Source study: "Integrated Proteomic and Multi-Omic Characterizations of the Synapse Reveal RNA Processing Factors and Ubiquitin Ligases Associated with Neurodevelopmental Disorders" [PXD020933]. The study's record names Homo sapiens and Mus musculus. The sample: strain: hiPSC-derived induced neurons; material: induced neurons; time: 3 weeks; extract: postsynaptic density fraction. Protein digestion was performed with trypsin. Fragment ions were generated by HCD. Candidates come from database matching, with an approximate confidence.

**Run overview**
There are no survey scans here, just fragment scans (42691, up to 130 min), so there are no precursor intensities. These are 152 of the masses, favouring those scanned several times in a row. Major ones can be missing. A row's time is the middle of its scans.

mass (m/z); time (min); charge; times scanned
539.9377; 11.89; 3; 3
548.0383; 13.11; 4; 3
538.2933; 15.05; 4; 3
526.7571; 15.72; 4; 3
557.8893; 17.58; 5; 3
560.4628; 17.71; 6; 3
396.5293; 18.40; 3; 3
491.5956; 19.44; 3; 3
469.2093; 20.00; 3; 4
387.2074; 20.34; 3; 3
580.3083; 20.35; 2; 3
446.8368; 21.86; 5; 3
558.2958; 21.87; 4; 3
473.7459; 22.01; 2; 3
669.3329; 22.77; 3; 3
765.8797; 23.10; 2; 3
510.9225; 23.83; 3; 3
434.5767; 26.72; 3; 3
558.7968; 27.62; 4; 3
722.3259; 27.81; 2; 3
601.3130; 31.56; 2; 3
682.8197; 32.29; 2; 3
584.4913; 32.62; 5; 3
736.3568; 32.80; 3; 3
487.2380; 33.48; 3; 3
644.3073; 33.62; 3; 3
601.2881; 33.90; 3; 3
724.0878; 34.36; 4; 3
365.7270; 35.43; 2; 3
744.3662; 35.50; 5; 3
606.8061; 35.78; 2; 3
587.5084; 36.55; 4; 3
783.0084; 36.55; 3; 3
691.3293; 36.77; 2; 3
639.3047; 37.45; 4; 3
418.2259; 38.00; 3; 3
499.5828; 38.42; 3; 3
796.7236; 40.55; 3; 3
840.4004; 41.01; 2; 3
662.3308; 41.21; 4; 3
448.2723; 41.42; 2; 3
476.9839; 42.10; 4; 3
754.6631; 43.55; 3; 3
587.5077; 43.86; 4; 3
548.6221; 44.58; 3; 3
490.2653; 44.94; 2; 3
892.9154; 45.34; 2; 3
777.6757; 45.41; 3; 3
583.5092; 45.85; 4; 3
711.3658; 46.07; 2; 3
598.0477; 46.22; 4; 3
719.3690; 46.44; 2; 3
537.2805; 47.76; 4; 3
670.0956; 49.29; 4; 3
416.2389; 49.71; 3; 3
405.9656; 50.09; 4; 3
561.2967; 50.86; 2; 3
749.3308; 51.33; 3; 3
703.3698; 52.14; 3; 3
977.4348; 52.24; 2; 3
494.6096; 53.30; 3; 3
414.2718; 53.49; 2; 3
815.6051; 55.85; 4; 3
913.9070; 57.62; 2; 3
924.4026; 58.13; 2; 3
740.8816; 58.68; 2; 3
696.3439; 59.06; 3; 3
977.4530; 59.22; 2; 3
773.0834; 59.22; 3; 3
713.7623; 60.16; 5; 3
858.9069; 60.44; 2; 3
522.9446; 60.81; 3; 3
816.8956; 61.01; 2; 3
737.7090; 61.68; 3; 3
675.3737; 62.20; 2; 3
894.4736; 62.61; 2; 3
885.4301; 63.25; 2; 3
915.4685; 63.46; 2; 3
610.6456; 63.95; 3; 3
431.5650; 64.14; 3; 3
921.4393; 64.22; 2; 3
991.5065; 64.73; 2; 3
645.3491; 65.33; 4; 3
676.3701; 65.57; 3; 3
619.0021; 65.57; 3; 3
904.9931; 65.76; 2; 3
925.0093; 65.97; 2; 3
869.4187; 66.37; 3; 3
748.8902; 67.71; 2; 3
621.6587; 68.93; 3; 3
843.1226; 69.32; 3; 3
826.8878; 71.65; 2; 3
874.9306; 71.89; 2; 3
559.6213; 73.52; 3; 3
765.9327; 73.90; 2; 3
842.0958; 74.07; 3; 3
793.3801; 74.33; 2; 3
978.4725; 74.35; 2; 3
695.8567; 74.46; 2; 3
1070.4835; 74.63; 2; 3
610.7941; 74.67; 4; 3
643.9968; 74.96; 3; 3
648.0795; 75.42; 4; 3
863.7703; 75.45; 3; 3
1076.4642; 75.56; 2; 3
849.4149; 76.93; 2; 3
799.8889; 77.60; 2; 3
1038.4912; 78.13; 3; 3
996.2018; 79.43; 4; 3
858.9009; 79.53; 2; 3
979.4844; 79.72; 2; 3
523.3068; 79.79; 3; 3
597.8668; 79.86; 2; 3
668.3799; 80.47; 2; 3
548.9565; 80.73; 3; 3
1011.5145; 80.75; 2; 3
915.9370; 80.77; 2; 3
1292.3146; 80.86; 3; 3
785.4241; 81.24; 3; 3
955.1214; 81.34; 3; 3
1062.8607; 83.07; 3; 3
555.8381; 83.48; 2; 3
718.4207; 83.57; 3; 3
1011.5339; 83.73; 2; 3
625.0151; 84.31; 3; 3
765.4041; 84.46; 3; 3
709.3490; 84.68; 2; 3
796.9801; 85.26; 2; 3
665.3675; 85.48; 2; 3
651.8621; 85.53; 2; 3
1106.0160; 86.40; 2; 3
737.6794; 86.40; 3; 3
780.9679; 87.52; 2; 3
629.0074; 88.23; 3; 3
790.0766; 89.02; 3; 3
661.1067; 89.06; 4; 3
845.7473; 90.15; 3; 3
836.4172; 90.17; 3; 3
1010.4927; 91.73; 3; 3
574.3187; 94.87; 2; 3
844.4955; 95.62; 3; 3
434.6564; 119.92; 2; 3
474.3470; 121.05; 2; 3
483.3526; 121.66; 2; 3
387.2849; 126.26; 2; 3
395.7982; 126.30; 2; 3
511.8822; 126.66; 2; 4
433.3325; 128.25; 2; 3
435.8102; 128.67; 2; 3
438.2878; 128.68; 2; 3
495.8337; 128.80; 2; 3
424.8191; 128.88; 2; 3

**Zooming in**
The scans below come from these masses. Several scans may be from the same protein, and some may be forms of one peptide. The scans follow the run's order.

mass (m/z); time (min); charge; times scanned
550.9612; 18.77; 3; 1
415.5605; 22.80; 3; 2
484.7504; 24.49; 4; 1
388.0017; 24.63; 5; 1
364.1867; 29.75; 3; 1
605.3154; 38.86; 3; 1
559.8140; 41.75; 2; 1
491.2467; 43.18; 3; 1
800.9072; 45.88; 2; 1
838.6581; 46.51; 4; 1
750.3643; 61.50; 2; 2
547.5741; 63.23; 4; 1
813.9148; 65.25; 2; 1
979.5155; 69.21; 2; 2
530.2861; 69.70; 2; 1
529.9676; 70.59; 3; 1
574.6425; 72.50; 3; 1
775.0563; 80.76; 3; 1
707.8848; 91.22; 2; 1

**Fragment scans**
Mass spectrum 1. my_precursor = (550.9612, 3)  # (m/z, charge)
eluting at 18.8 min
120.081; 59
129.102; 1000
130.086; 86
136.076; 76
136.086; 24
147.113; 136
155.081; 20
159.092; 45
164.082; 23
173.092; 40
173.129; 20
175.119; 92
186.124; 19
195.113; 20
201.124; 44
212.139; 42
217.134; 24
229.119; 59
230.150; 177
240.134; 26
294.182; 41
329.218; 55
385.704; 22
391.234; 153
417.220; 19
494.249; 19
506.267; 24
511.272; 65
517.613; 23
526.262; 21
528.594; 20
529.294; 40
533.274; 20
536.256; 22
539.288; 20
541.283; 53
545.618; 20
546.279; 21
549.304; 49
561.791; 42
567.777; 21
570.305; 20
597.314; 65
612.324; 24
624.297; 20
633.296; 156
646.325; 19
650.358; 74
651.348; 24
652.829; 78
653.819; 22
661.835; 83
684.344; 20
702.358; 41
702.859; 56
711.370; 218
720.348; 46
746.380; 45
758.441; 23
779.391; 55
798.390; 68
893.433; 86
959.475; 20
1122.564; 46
Candidate: TKVEATKNETSAPFK, 99%
Fragment assignments: 120.081 (immonium F), 129.102 (y1-H2O), 130.086 (y1-NH3), 147.113 (y1), 155.081 (internal AT-H2O), 173.092 (internal AT), 201.124 (internal VE-CO), 212.139 (b2-H2O), 229.119 (internal VE), 230.150 (b2), 294.182 (y2), 329.218 (b3), 391.234 (y3), 511.272 (y9^2), 529.294 (b5), 549.304 (y5), 561.791 (y10^2), 597.314 (y11^2), 612.324 (b6-H2O), 650.358 (y6), 652.829 (y12-H2O^2), 661.835 (y12^2), 702.358 (y13-H2O^2), 702.859 (y13-NH3^2), 711.370 (y13^2), 758.441 (b7), 779.391 (y7), 893.433 (y8), 1122.564 (y10)

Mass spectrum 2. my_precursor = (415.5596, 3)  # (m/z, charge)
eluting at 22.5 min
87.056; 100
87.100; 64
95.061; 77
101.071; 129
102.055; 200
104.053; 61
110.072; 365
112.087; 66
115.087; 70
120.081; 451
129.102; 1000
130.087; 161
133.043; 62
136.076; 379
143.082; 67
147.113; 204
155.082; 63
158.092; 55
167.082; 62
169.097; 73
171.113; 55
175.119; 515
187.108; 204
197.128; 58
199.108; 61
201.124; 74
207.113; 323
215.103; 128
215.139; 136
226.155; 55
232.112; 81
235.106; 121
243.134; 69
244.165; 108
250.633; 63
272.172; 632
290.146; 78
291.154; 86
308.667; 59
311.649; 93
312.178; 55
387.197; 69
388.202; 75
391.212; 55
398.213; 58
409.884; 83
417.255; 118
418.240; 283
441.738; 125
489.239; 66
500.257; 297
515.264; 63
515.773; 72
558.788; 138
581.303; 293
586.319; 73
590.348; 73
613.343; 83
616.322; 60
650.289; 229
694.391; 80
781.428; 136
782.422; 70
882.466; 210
Candidate: KSFTSLYKDR, 99%
Fragment assignments: 112.087 (immonium R-NH3), 120.081 (immonium F), 136.076 (immonium Y), 158.092 (y1-NH3), 175.119 (y1), 199.108 (b2-NH3), 290.146 (y2), 291.154 (y4^2), 391.212 (y6^2), 409.884 (precursor-NH3^3), 418.240 (y3), 441.738 (y7^2), 515.264 (y8^2), 558.788 (y9^2), 581.303 (y4), 694.391 (y5), 781.428 (y6), 882.466 (y7)

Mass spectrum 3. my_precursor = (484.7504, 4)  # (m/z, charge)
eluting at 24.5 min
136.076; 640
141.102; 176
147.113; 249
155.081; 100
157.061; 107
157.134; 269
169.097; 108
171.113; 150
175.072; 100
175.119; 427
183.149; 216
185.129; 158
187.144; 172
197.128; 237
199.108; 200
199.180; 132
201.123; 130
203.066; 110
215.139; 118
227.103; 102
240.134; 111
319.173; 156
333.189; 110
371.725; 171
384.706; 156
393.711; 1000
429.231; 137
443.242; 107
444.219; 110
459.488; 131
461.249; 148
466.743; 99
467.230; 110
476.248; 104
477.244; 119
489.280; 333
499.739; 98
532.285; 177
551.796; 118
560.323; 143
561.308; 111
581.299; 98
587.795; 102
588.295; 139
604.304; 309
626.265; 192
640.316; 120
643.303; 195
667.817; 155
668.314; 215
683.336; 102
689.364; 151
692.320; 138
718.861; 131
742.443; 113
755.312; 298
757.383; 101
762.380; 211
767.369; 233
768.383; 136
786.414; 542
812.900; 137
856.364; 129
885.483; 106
Candidate: TPLTSADEHVHSKLEGSK, 90%
Fragment assignments: 147.113 (y1), 171.113 (a2), 199.108 (b2), 443.242 (y8^2), 459.488 (y17^4), 561.308 (y10^2), 683.336 (y12^2), 718.861 (y13^2), 762.380 (y14^2), 812.900 (y15^2), 885.483 (y8)

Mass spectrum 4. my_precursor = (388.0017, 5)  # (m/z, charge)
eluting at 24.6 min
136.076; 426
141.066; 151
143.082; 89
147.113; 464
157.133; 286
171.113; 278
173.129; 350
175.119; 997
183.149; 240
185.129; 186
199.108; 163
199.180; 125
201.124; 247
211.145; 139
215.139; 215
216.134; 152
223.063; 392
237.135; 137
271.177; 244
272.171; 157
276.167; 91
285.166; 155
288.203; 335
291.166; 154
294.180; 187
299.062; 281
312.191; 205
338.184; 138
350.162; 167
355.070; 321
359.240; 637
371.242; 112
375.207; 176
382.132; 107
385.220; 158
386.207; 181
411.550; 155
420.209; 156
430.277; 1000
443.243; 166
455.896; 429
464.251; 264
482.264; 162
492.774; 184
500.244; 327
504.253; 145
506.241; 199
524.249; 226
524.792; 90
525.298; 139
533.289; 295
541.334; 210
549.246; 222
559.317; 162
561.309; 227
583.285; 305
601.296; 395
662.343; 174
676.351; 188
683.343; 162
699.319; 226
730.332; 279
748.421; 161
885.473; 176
Same neutral mass as scan 3, in a different charge state and at about the same time. Shared peaks include that scan's b2, y1, y8, y8^2, y10^2 and y12^2.
Candidate: TPLTSADEHVHSKLEGSK, 99%
Fragment assignments: 147.113 (y1), 171.113 (a2), 199.108 (b2), 216.134 (y2-H2O), 291.166 (y3), 294.180 (b3-H2O), 312.191 (b3), 382.132 (internal DEH), 420.209 (y4), 443.243 (y8^2), 455.896 (y12^3), 482.264 (b5-H2O), 492.774 (y9^2), 533.289 (y5), 561.309 (y10^2), 683.343 (y12^2), 748.421 (y7), 885.473 (y8)

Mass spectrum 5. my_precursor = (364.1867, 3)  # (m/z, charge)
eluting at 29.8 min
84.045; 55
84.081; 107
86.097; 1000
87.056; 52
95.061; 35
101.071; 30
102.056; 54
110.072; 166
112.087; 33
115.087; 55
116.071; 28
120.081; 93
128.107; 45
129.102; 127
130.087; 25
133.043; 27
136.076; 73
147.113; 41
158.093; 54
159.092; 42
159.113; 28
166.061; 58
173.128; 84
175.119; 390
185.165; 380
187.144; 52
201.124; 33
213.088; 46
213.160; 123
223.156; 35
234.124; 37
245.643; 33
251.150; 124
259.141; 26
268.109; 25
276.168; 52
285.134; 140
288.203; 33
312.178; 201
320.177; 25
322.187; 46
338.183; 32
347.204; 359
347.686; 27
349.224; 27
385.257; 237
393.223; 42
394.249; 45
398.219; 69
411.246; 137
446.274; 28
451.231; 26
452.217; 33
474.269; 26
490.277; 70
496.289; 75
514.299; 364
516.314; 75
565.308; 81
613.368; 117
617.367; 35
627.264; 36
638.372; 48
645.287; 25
Candidate: FHLC(+57.02)SVATR, 99%
Fragment assignments: 86.097 (immonium L/I), 110.072 (immonium H), 112.087 (immonium R-NH3), 120.081 (immonium F), 133.043 (immonium C(cam)), 158.093 (y1-NH3), 175.119 (y1), 259.141 (y2-NH3), 276.168 (y2), 285.134 (b2), 347.204 (y3), 398.219 (b3), 446.274 (y4), 627.264 (b5-H2O), 645.287 (b5)

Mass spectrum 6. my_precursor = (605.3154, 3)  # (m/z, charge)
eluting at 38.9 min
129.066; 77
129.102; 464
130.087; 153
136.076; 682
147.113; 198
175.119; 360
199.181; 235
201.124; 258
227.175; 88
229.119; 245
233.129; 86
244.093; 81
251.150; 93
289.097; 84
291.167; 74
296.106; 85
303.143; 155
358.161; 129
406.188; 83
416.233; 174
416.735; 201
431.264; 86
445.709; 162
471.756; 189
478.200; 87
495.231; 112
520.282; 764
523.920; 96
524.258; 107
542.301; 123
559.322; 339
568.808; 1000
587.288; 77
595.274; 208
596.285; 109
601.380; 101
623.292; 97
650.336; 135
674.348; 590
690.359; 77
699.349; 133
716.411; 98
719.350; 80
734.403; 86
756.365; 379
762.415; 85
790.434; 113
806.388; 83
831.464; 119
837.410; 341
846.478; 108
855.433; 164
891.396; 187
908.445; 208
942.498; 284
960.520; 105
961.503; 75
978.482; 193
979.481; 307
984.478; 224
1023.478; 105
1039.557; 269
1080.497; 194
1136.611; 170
Candidate: LLQC(+57.02)YPPPEDAAVKGR, 99%
Fragment assignments: 136.076 (immonium Y), 175.119 (y1), 199.181 (a2), 227.175 (b2), 471.756 (y9^2), 520.282 (y10^2), 568.808 (y11^2), 601.380 (y6), 650.336 (y12^2), 716.411 (y7), 942.498 (y9), 1039.557 (y10), 1136.611 (y11)

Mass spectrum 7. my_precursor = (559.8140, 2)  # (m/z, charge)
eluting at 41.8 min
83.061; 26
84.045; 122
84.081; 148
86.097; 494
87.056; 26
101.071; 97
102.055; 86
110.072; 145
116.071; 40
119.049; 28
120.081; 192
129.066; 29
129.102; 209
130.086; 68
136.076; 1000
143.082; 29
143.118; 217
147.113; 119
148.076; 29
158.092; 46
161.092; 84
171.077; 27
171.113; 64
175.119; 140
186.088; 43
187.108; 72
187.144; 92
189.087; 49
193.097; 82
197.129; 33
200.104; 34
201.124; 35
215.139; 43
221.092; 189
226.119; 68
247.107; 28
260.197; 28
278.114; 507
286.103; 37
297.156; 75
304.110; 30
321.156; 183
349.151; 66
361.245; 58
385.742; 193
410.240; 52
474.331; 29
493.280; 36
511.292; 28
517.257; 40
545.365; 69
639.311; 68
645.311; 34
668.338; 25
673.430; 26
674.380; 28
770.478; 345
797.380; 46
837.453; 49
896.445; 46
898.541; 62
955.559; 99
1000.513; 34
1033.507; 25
Candidate: YGGAPQALTLK, 99%
Fragment assignments: 84.045 (immonium Q-NH3), 84.081 (immonium K-NH3), 86.097 (immonium L/I), 101.071 (immonium Q), 129.066 (internal GA), 129.102 (y1-H2O), 130.086 (y1-NH3), 136.076 (immonium Y), 147.113 (y1), 186.088 (internal GGA), 187.144 (internal LT-CO), 193.097 (a2), 197.129 (internal LT-H2O), 200.104 (internal QA), 215.139 (internal LT), 221.092 (b2), 226.119 (internal PQ), 260.197 (y2), 278.114 (b3), 297.156 (internal APQ), 321.156 (a4), 349.151 (b4), 361.245 (y3), 385.742 (y7^2), 410.240 (internal PQAL), 474.331 (y4), 545.365 (y5), 673.430 (y6), 770.478 (y7), 898.541 (y9), 955.559 (y10)

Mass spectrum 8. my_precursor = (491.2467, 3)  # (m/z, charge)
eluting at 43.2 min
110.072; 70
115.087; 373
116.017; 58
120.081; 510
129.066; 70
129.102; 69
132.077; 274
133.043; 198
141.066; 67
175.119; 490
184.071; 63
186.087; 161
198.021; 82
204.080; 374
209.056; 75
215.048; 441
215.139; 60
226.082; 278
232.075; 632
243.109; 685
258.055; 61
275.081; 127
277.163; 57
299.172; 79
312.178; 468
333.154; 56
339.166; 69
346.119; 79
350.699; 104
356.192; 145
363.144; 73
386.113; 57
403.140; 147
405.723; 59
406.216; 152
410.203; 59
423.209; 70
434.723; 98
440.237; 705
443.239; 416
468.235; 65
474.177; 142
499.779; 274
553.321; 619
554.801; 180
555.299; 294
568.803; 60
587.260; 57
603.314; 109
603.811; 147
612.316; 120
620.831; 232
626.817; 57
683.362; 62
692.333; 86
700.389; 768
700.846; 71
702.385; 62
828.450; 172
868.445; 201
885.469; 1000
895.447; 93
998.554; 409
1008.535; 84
Candidate: AC(+57.02)NQLGQFLQHR, 99%
Fragment assignments: 110.072 (immonium H), 120.081 (immonium F), 133.043 (immonium C(cam)), 175.119 (y1), 186.087 (internal GQ), 204.080 (a2), 232.075 (b2), 243.109 (internal NQ), 275.081 (internal C(+57.02)N), 277.163 (y4^2), 299.172 (internal QLG), 312.178 (y2), 333.154 (internal GQF), 346.119 (b3), 350.699 (y5^2), 356.192 (internal NQL), 403.140 (internal C(+57.02)NQ), 406.216 (y6-NH3^2), 423.209 (y3-NH3), 434.723 (y7-NH3^2), 440.237 (y3), 443.239 (y7^2), 474.177 (b4), 499.779 (y8^2), 553.321 (y4), 555.299 (y9-NH3^2), 587.260 (b5), 612.316 (y10-NH3^2), 620.831 (y10^2), 683.362 (y5-NH3), 692.333 (y11-NH3^2), 700.389 (y5), 700.846 (y11^2), 828.450 (y6), 868.445 (y7-NH3), 885.469 (y7), 998.554 (y8)

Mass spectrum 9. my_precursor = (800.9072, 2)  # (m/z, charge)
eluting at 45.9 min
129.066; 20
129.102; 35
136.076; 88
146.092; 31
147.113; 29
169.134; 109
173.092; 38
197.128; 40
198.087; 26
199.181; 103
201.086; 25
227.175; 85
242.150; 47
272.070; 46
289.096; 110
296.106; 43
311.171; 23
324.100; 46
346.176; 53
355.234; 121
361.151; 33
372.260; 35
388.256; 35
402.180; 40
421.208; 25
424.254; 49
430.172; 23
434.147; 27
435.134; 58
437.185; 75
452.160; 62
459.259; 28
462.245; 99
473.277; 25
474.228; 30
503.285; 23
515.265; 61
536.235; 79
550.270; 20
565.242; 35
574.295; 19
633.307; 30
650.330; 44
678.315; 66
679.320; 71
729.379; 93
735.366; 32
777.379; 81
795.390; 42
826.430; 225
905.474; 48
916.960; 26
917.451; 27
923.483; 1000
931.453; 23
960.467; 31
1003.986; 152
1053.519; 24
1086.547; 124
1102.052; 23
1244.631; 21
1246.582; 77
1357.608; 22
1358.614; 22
Compared with scan 6, the neutral mass is about 213.12 Da lighter. Recurring here: that scan's b2. Shifted by that mass: that scan's y6 to 388.256 (y4 here), y7 to 503.285 (y5 here), y9 to 729.379 (y7 here), y10 to 826.430 (y8 here), y11 to 923.483 (y9 here).
Candidate: LLQC(+57.02)YPPPEDAAVK, 99%
Fragment assignments: 129.102 (y1-H2O), 136.076 (immonium Y), 147.113 (y1), 199.181 (a2), 227.175 (b2), 242.150 (internal LQ), 289.096 (internal QC(+57.02)), 296.106 (internal C(+57.02)Y-CO), 324.100 (internal C(+57.02)Y), 355.234 (b3), 388.256 (y4), 402.180 (internal LQC(+57.02)), 421.208 (internal PPPE), 452.160 (internal QC(+57.02)Y), 462.245 (y9^2), 503.285 (y5), 515.265 (b4), 536.235 (internal PPPED), 565.242 (internal LQC(+57.02)Y), 729.379 (y7), 826.430 (y8), 905.474 (y9-H2O), 923.483 (y9), 1086.547 (y10), 1246.582 (y11), 1357.608 (y12-NH3), 1358.614 (y12-NH3+i)

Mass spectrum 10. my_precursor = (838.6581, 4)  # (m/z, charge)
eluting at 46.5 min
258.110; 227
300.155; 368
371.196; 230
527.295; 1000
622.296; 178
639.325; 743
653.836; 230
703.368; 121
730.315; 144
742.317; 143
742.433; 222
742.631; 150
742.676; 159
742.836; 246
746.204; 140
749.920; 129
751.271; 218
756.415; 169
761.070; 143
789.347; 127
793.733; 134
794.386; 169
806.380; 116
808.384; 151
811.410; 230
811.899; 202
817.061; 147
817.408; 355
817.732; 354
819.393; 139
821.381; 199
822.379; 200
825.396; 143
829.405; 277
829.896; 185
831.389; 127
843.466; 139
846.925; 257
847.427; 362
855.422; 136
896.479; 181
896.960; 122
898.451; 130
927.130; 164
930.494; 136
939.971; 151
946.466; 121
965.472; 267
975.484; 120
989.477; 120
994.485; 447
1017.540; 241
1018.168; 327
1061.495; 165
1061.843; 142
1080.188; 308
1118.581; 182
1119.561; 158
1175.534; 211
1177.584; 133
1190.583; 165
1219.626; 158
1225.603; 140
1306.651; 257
Candidate: LGEASDSELADADKASVASEVSTTSSTSKPPTGR, 99%
Fragment assignments: 258.110 (internal GEA), 300.155 (b3), 371.196 (b4), 527.295 (y5), 653.836 (y13^2), 703.368 (y14^2), 742.433 (y7), 793.733 (y24^3), 811.410 (y16^2), 817.408 (y25^3), 821.381 (b17-H2O^2), 843.466 (y8), 846.925 (y17^2), 847.427 (y17^2+i), 927.130 (y28^3), 930.494 (y9), 939.971 (y19^2), 965.472 (y29^3), 975.484 (y20^2), 994.485 (y30^3), 1017.540 (y10), 1018.168 (y31^3), 1080.188 (y33^3), 1118.581 (y11), 1219.626 (y12), 1225.603 (y25^2), 1306.651 (y13)

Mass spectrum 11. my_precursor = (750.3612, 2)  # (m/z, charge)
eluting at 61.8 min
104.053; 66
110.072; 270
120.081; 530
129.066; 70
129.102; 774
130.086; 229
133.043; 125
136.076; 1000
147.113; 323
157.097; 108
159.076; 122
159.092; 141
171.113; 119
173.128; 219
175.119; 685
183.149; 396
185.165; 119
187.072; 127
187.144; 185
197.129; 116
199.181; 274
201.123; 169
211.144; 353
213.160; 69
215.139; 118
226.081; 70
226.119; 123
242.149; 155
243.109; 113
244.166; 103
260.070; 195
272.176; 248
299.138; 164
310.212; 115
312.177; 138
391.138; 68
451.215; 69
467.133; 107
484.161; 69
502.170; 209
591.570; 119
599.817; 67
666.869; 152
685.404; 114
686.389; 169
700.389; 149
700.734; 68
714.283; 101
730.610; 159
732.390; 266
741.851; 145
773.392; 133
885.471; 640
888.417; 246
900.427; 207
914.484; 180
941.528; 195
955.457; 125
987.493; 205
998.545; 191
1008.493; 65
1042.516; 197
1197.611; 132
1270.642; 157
Against scan 8, this peptide measures about 27.99 Da heavier. Recurring here: that scan's y1, y2, y5, y7 and y8. Moved by the same mass: scan 8's b2 to 260.070, b4 to 502.170.
Candidate: (+27.99)-AC(+57.02)NQLGQFLQHR, 85%
Fragment assignments: 110.072 (immonium H), 120.081 (immonium F), 133.043 (immonium C(cam)), 175.119 (y1), 260.070 (b2), 312.177 (y2), 484.161 (b4-H2O), 502.170 (b4), 700.389 (y5), 741.851 (precursor-NH3^2), 885.471 (y7), 998.545 (y8)

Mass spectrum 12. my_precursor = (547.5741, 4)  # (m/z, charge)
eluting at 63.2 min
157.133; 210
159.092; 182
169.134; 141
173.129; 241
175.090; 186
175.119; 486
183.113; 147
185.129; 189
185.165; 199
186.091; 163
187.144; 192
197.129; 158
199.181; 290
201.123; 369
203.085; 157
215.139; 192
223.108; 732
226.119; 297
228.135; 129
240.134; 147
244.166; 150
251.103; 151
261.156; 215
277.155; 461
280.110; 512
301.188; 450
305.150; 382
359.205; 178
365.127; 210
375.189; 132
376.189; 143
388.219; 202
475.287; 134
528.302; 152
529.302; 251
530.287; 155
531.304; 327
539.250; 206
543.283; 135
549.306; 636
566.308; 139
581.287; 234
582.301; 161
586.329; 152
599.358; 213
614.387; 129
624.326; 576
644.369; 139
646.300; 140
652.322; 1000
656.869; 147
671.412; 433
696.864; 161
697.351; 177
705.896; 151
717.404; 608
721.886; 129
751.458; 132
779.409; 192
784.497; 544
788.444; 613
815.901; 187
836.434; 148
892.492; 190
Candidate: FRYGGAPQALTLKLPVTINK, 90%
Fragment assignments: 261.156 (y2), 375.189 (b7^2), 475.287 (y4), 581.287 (b5), 624.326 (a6), 652.322 (b6), 671.412 (y6), 784.497 (y7)

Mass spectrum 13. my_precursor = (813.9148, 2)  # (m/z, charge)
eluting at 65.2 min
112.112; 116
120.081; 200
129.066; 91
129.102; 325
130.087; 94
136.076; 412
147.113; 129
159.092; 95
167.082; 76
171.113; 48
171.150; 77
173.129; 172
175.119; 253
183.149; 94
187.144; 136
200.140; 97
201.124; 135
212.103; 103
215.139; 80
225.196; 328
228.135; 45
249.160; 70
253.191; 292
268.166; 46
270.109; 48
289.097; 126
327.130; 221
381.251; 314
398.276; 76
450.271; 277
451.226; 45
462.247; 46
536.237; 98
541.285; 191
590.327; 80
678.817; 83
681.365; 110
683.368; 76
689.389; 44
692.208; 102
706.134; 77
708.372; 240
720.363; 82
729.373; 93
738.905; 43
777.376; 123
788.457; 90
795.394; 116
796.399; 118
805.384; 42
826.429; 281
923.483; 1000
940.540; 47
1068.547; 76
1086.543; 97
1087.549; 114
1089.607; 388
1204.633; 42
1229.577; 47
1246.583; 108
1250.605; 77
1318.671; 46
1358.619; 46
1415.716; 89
Compared with scan 9, the neutral mass is about 26.02 Da heavier. Shared peaks include that scan's y1, y7, y8, y9, y9^2, y10 and y11. Moved by the same mass: that scan's b2 to 253.191, b3 to 381.251, b4 to 541.285.
Candidate: (+26.02)-LLQC(+57.02)YPPPEDAAVK, 85%
Fragment assignments: 112.112 (a1), 129.102 (y1-H2O), 130.087 (y1-NH3), 136.076 (immonium Y), 147.113 (y1), 171.113 (internal AV), 225.196 (a2), 253.191 (b2), 289.097 (internal QC(+57.02)), 381.251 (b3), 462.247 (y9^2), 536.237 (internal PPPED), 541.285 (b4), 678.817 (y12-H2O^2), 729.373 (y7), 805.384 (precursor-NH3^2), 826.429 (y8), 923.483 (y9), 1068.547 (y10-H2O), 1086.543 (y10), 1087.549 (y10+i), 1246.583 (y11)

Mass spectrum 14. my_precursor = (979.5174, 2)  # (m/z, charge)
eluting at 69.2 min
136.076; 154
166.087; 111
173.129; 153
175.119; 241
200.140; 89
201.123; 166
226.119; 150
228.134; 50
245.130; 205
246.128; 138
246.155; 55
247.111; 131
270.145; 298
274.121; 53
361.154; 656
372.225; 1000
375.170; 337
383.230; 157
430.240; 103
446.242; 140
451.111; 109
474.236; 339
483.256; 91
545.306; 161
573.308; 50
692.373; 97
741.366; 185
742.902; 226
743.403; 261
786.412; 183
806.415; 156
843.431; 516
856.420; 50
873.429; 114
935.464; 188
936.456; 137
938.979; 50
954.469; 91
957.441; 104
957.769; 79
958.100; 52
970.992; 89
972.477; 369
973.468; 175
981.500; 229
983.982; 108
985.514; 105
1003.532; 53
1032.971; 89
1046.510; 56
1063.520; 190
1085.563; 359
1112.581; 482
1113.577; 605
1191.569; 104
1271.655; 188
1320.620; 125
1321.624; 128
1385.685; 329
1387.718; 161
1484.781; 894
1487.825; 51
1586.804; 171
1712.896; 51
Candidate: SLC(+57.02)IPFKPLC(+57.02)ELQPGAK, 90%
Fragment assignments: 173.129 (a2), 200.140 (y2-H2O), 201.123 (b2), 226.119 (internal PGA), 361.154 (b3), 372.225 (y4), 446.242 (a4), 474.236 (b4), 483.256 (y5-NH3), 742.902 (y13^2), 743.403 (y13^2+i), 970.992 (precursor-NH3^2), 1112.581 (y10), 1113.577 (y10+i), 1387.718 (y12), 1484.781 (y13), 1586.804 (b13)

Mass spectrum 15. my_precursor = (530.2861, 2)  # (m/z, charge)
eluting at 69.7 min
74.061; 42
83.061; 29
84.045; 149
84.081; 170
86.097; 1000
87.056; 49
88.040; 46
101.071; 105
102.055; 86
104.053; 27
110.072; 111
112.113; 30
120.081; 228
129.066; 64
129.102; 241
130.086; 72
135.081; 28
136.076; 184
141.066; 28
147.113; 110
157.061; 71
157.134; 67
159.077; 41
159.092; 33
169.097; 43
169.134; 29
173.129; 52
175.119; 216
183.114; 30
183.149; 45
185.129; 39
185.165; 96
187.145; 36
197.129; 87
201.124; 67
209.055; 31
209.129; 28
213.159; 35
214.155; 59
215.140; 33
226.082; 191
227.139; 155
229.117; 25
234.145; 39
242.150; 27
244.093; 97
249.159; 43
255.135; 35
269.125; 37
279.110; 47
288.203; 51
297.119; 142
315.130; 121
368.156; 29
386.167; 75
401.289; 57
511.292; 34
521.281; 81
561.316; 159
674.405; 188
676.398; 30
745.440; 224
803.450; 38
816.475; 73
Candidate: (+27.99)-QSAALC(+57.02)LLR, 85% or QS(+27.99)AALC(+57.02)LLR, 5%
Too few site-determining ions to place the modification firmly.
Fragment assignments for the leading candidate: 84.045 (immonium Q-NH3), 86.097 (immonium L/I), 101.071 (immonium Q), 129.066 (a1), 141.066 (internal SA-H2O), 157.061 (b1), 157.134 (internal AL-CO), 159.077 (internal SA), 175.119 (y1), 185.129 (internal AL), 226.082 (b2-H2O), 244.093 (b2), 288.203 (y2), 297.119 (b3-H2O), 315.130 (b3), 368.156 (b4-H2O), 386.167 (b4), 401.289 (y3), 521.281 (precursor-H2O^2), 561.316 (y4), 674.405 (y5), 745.440 (y6), 816.475 (y7)

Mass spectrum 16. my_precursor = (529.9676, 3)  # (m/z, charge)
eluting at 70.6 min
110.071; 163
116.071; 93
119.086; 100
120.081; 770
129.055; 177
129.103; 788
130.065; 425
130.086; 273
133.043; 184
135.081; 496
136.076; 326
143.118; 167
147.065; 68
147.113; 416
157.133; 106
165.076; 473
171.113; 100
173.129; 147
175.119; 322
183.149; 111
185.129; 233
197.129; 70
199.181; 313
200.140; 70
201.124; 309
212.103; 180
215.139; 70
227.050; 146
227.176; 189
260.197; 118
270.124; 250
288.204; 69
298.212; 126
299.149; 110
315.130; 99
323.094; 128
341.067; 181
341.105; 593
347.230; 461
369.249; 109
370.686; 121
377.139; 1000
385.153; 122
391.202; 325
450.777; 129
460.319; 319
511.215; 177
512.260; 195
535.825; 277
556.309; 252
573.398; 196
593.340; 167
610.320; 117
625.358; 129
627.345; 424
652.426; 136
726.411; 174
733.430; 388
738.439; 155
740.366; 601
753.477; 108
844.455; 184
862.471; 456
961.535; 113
Candidate: AKINEAVEC(+57.02)LLSLK, 99%
Fragment assignments: 129.103 (y1-H2O), 130.086 (y1-NH3), 133.043 (immonium C(cam)), 147.113 (y1), 200.140 (b2), 260.197 (y2), 315.130 (internal NEA), 347.230 (y3), 556.309 (b5), 573.398 (y5), 610.320 (b6-NH3), 627.345 (b6), 726.411 (b7), 733.430 (y6), 844.455 (y7-H2O), 862.471 (y7), 961.535 (y8)

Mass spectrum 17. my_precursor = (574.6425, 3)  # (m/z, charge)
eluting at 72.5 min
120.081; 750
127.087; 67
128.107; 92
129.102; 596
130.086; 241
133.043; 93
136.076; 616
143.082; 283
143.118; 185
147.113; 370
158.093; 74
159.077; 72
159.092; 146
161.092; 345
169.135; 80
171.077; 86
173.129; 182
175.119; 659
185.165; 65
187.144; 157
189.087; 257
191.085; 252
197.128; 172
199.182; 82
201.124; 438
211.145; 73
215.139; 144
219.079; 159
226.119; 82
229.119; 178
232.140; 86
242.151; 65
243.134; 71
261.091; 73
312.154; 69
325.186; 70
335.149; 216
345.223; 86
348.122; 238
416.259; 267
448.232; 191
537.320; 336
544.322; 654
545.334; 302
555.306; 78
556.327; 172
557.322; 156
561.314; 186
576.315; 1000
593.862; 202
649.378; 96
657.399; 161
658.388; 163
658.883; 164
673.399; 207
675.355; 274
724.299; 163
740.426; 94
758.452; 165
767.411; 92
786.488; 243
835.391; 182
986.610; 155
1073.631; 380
Candidate: TSSMEISSILQELKR, 99%
Fragment assignments: 158.093 (y1-NH3), 161.092 (a2), 171.077 (b2-H2O), 175.119 (y1), 189.087 (b2), 348.122 (internal SME), 537.320 (y9^2), 593.862 (y10^2), 649.378 (y11-H2O^2), 658.388 (y11^2), 673.399 (y5), 786.488 (y6), 1073.631 (y9)
Probable co-eluting peptide: SMDKDFVAATIQAIGR/3 at m/z 574.97, with 219.079 (b2), 232.140 (y2), 345.223 (y3), 416.259 (y4), 544.322 (y5), 724.299 (b6), 758.452 (y7)

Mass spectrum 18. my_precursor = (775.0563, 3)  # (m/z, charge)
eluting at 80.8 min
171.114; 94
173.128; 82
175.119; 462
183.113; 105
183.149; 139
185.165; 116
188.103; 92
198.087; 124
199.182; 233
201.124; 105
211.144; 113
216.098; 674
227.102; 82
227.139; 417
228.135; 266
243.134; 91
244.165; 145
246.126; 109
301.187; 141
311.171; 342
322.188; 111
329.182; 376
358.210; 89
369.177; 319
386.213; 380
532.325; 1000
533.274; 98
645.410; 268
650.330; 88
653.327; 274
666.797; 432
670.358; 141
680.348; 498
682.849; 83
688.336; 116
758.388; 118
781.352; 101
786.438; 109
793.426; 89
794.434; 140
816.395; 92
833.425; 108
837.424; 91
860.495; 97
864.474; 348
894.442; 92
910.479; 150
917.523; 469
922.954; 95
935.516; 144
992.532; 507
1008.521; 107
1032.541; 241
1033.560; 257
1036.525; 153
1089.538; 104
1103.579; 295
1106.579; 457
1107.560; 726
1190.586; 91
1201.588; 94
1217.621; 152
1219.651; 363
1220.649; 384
Candidate: LNSQNLYC(+57.02)INADGSQLPLFR, 99%
Fragment assignments: 175.119 (y1), 228.135 (b2), 322.188 (y2), 532.325 (y4), 645.410 (y5), 653.327 (b6-NH3), 670.358 (b6), 816.395 (b7-NH3), 833.425 (b7), 860.495 (y7), 917.523 (y8), 1032.541 (y9), 1103.579 (y10), 1217.621 (y11)
Probable co-eluting peptide: NTLLNGAAIFFPNR/2 at m/z 774.42, with 216.098 (b2), 329.182 (b3), 386.213 (y3), 680.348 (y5), 864.474 (y7), 935.516 (y8), 992.532 (y9), 1106.579 (y10)

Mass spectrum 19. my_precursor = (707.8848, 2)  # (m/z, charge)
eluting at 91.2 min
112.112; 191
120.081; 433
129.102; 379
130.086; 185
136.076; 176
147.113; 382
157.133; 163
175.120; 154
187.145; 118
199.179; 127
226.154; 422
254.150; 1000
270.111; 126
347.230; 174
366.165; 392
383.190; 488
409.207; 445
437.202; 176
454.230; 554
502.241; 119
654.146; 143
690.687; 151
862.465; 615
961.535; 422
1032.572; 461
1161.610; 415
Against scan 16, the neutral mass is about 173.13 Da lighter. Shared peaks include that scan's y1, y3, y7 and y8. Moved by the same mass: that scan's b5 to 383.190 (b3 here), b6 to 454.230 (b4 here).
Candidate: (+26.02)-INEAVEC(+57.02)LLSLK, 75%
Fragment assignments: 112.112 (a1), 129.102 (y1-H2O), 130.086 (y1-NH3), 147.113 (y1), 226.154 (a2), 254.150 (b2), 347.230 (y3), 366.165 (b3-NH3), 383.190 (b3), 437.202 (b4-NH3), 454.230 (b4), 862.465 (y7), 961.535 (y8), 1032.572 (y9), 1161.610 (y10)

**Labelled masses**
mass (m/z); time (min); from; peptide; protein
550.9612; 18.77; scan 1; TKVEATKNETSAPFK; EPRS1
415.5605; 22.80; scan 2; KSFTSLYKDR; CEP170
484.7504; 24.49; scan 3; TPLTSADEHVHSKLEGSK; CEP170
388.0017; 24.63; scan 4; TPLTSADEHVHSKLEGSK; CEP170
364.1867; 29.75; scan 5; FHLC(+57.02)SVATR; AP2A1
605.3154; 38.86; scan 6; LLQC(+57.02)YPPPEDAAVKGR; AP2A1
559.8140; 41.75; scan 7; YGGAPQALTLK; AP2A1
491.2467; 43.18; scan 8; AC(+57.02)NQLGQFLQHR; AP2A1 (or a close relative)
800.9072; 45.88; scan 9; LLQC(+57.02)YPPPEDAAVK; AP2A1
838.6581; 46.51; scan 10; LGEASDSELADADKASVASEVSTTSSTSKPPTGR; CEP170
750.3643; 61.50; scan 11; (+27.99)-AC(+57.02)NQLGQFLQHR; AP2A1 (or a close relative)
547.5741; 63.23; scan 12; FRYGGAPQALTLKLPVTINK; AP2A1
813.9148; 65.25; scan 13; (+26.02)-LLQC(+57.02)YPPPEDAAVK; AP2A1
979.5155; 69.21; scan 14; SLC(+57.02)IPFKPLC(+57.02)ELQPGAK; EPRS1
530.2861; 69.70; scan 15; (+27.99)-QSAALC(+57.02)LLR (site uncertain); AP2A1 (or a close relative)
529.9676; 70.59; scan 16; AKINEAVEC(+57.02)LLSLK; EPRS1
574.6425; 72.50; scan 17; TSSMEISSILQELKR; CEP170 (or a close relative)
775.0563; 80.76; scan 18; LNSQNLYC(+57.02)INADGSQLPLFR; NTRK3
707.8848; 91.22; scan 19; (+26.02)-INEAVEC(+57.02)LLSLK (uncertain); EPRS1, if the peptide is right

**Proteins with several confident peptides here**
- Scans 1, 14 and 16: 3 peptides of Bifunctional glutamate/proline--tRNA ligase (EPRS1, P07814). These scans cover residues 719-733, 848-861 and 1478-1494 of its 1512 residues. Scan 19 may belong here too.
- Scans 2, 3, 4, 10 and 17: 4 peptides of Centrosomal protein of 170 kDa (CEP170, Q5SW79). These scans cover residues 957-966, 1055-1072, 1108-1141 and 1468-1482 of its 1584 residues. 1 of the peptides could also come from a close relative.
- Scans 5, 6, 7, 8, 9, 11, 12, 13 and 15: 7 peptides of AP-2 complex subunit alpha-1 (AP2A1, O95782). These scans cover residues 166-174, 264-279, 330-341, 530-538 and 844-863 of its 977 residues. 2 of the peptides could also come from a close relative.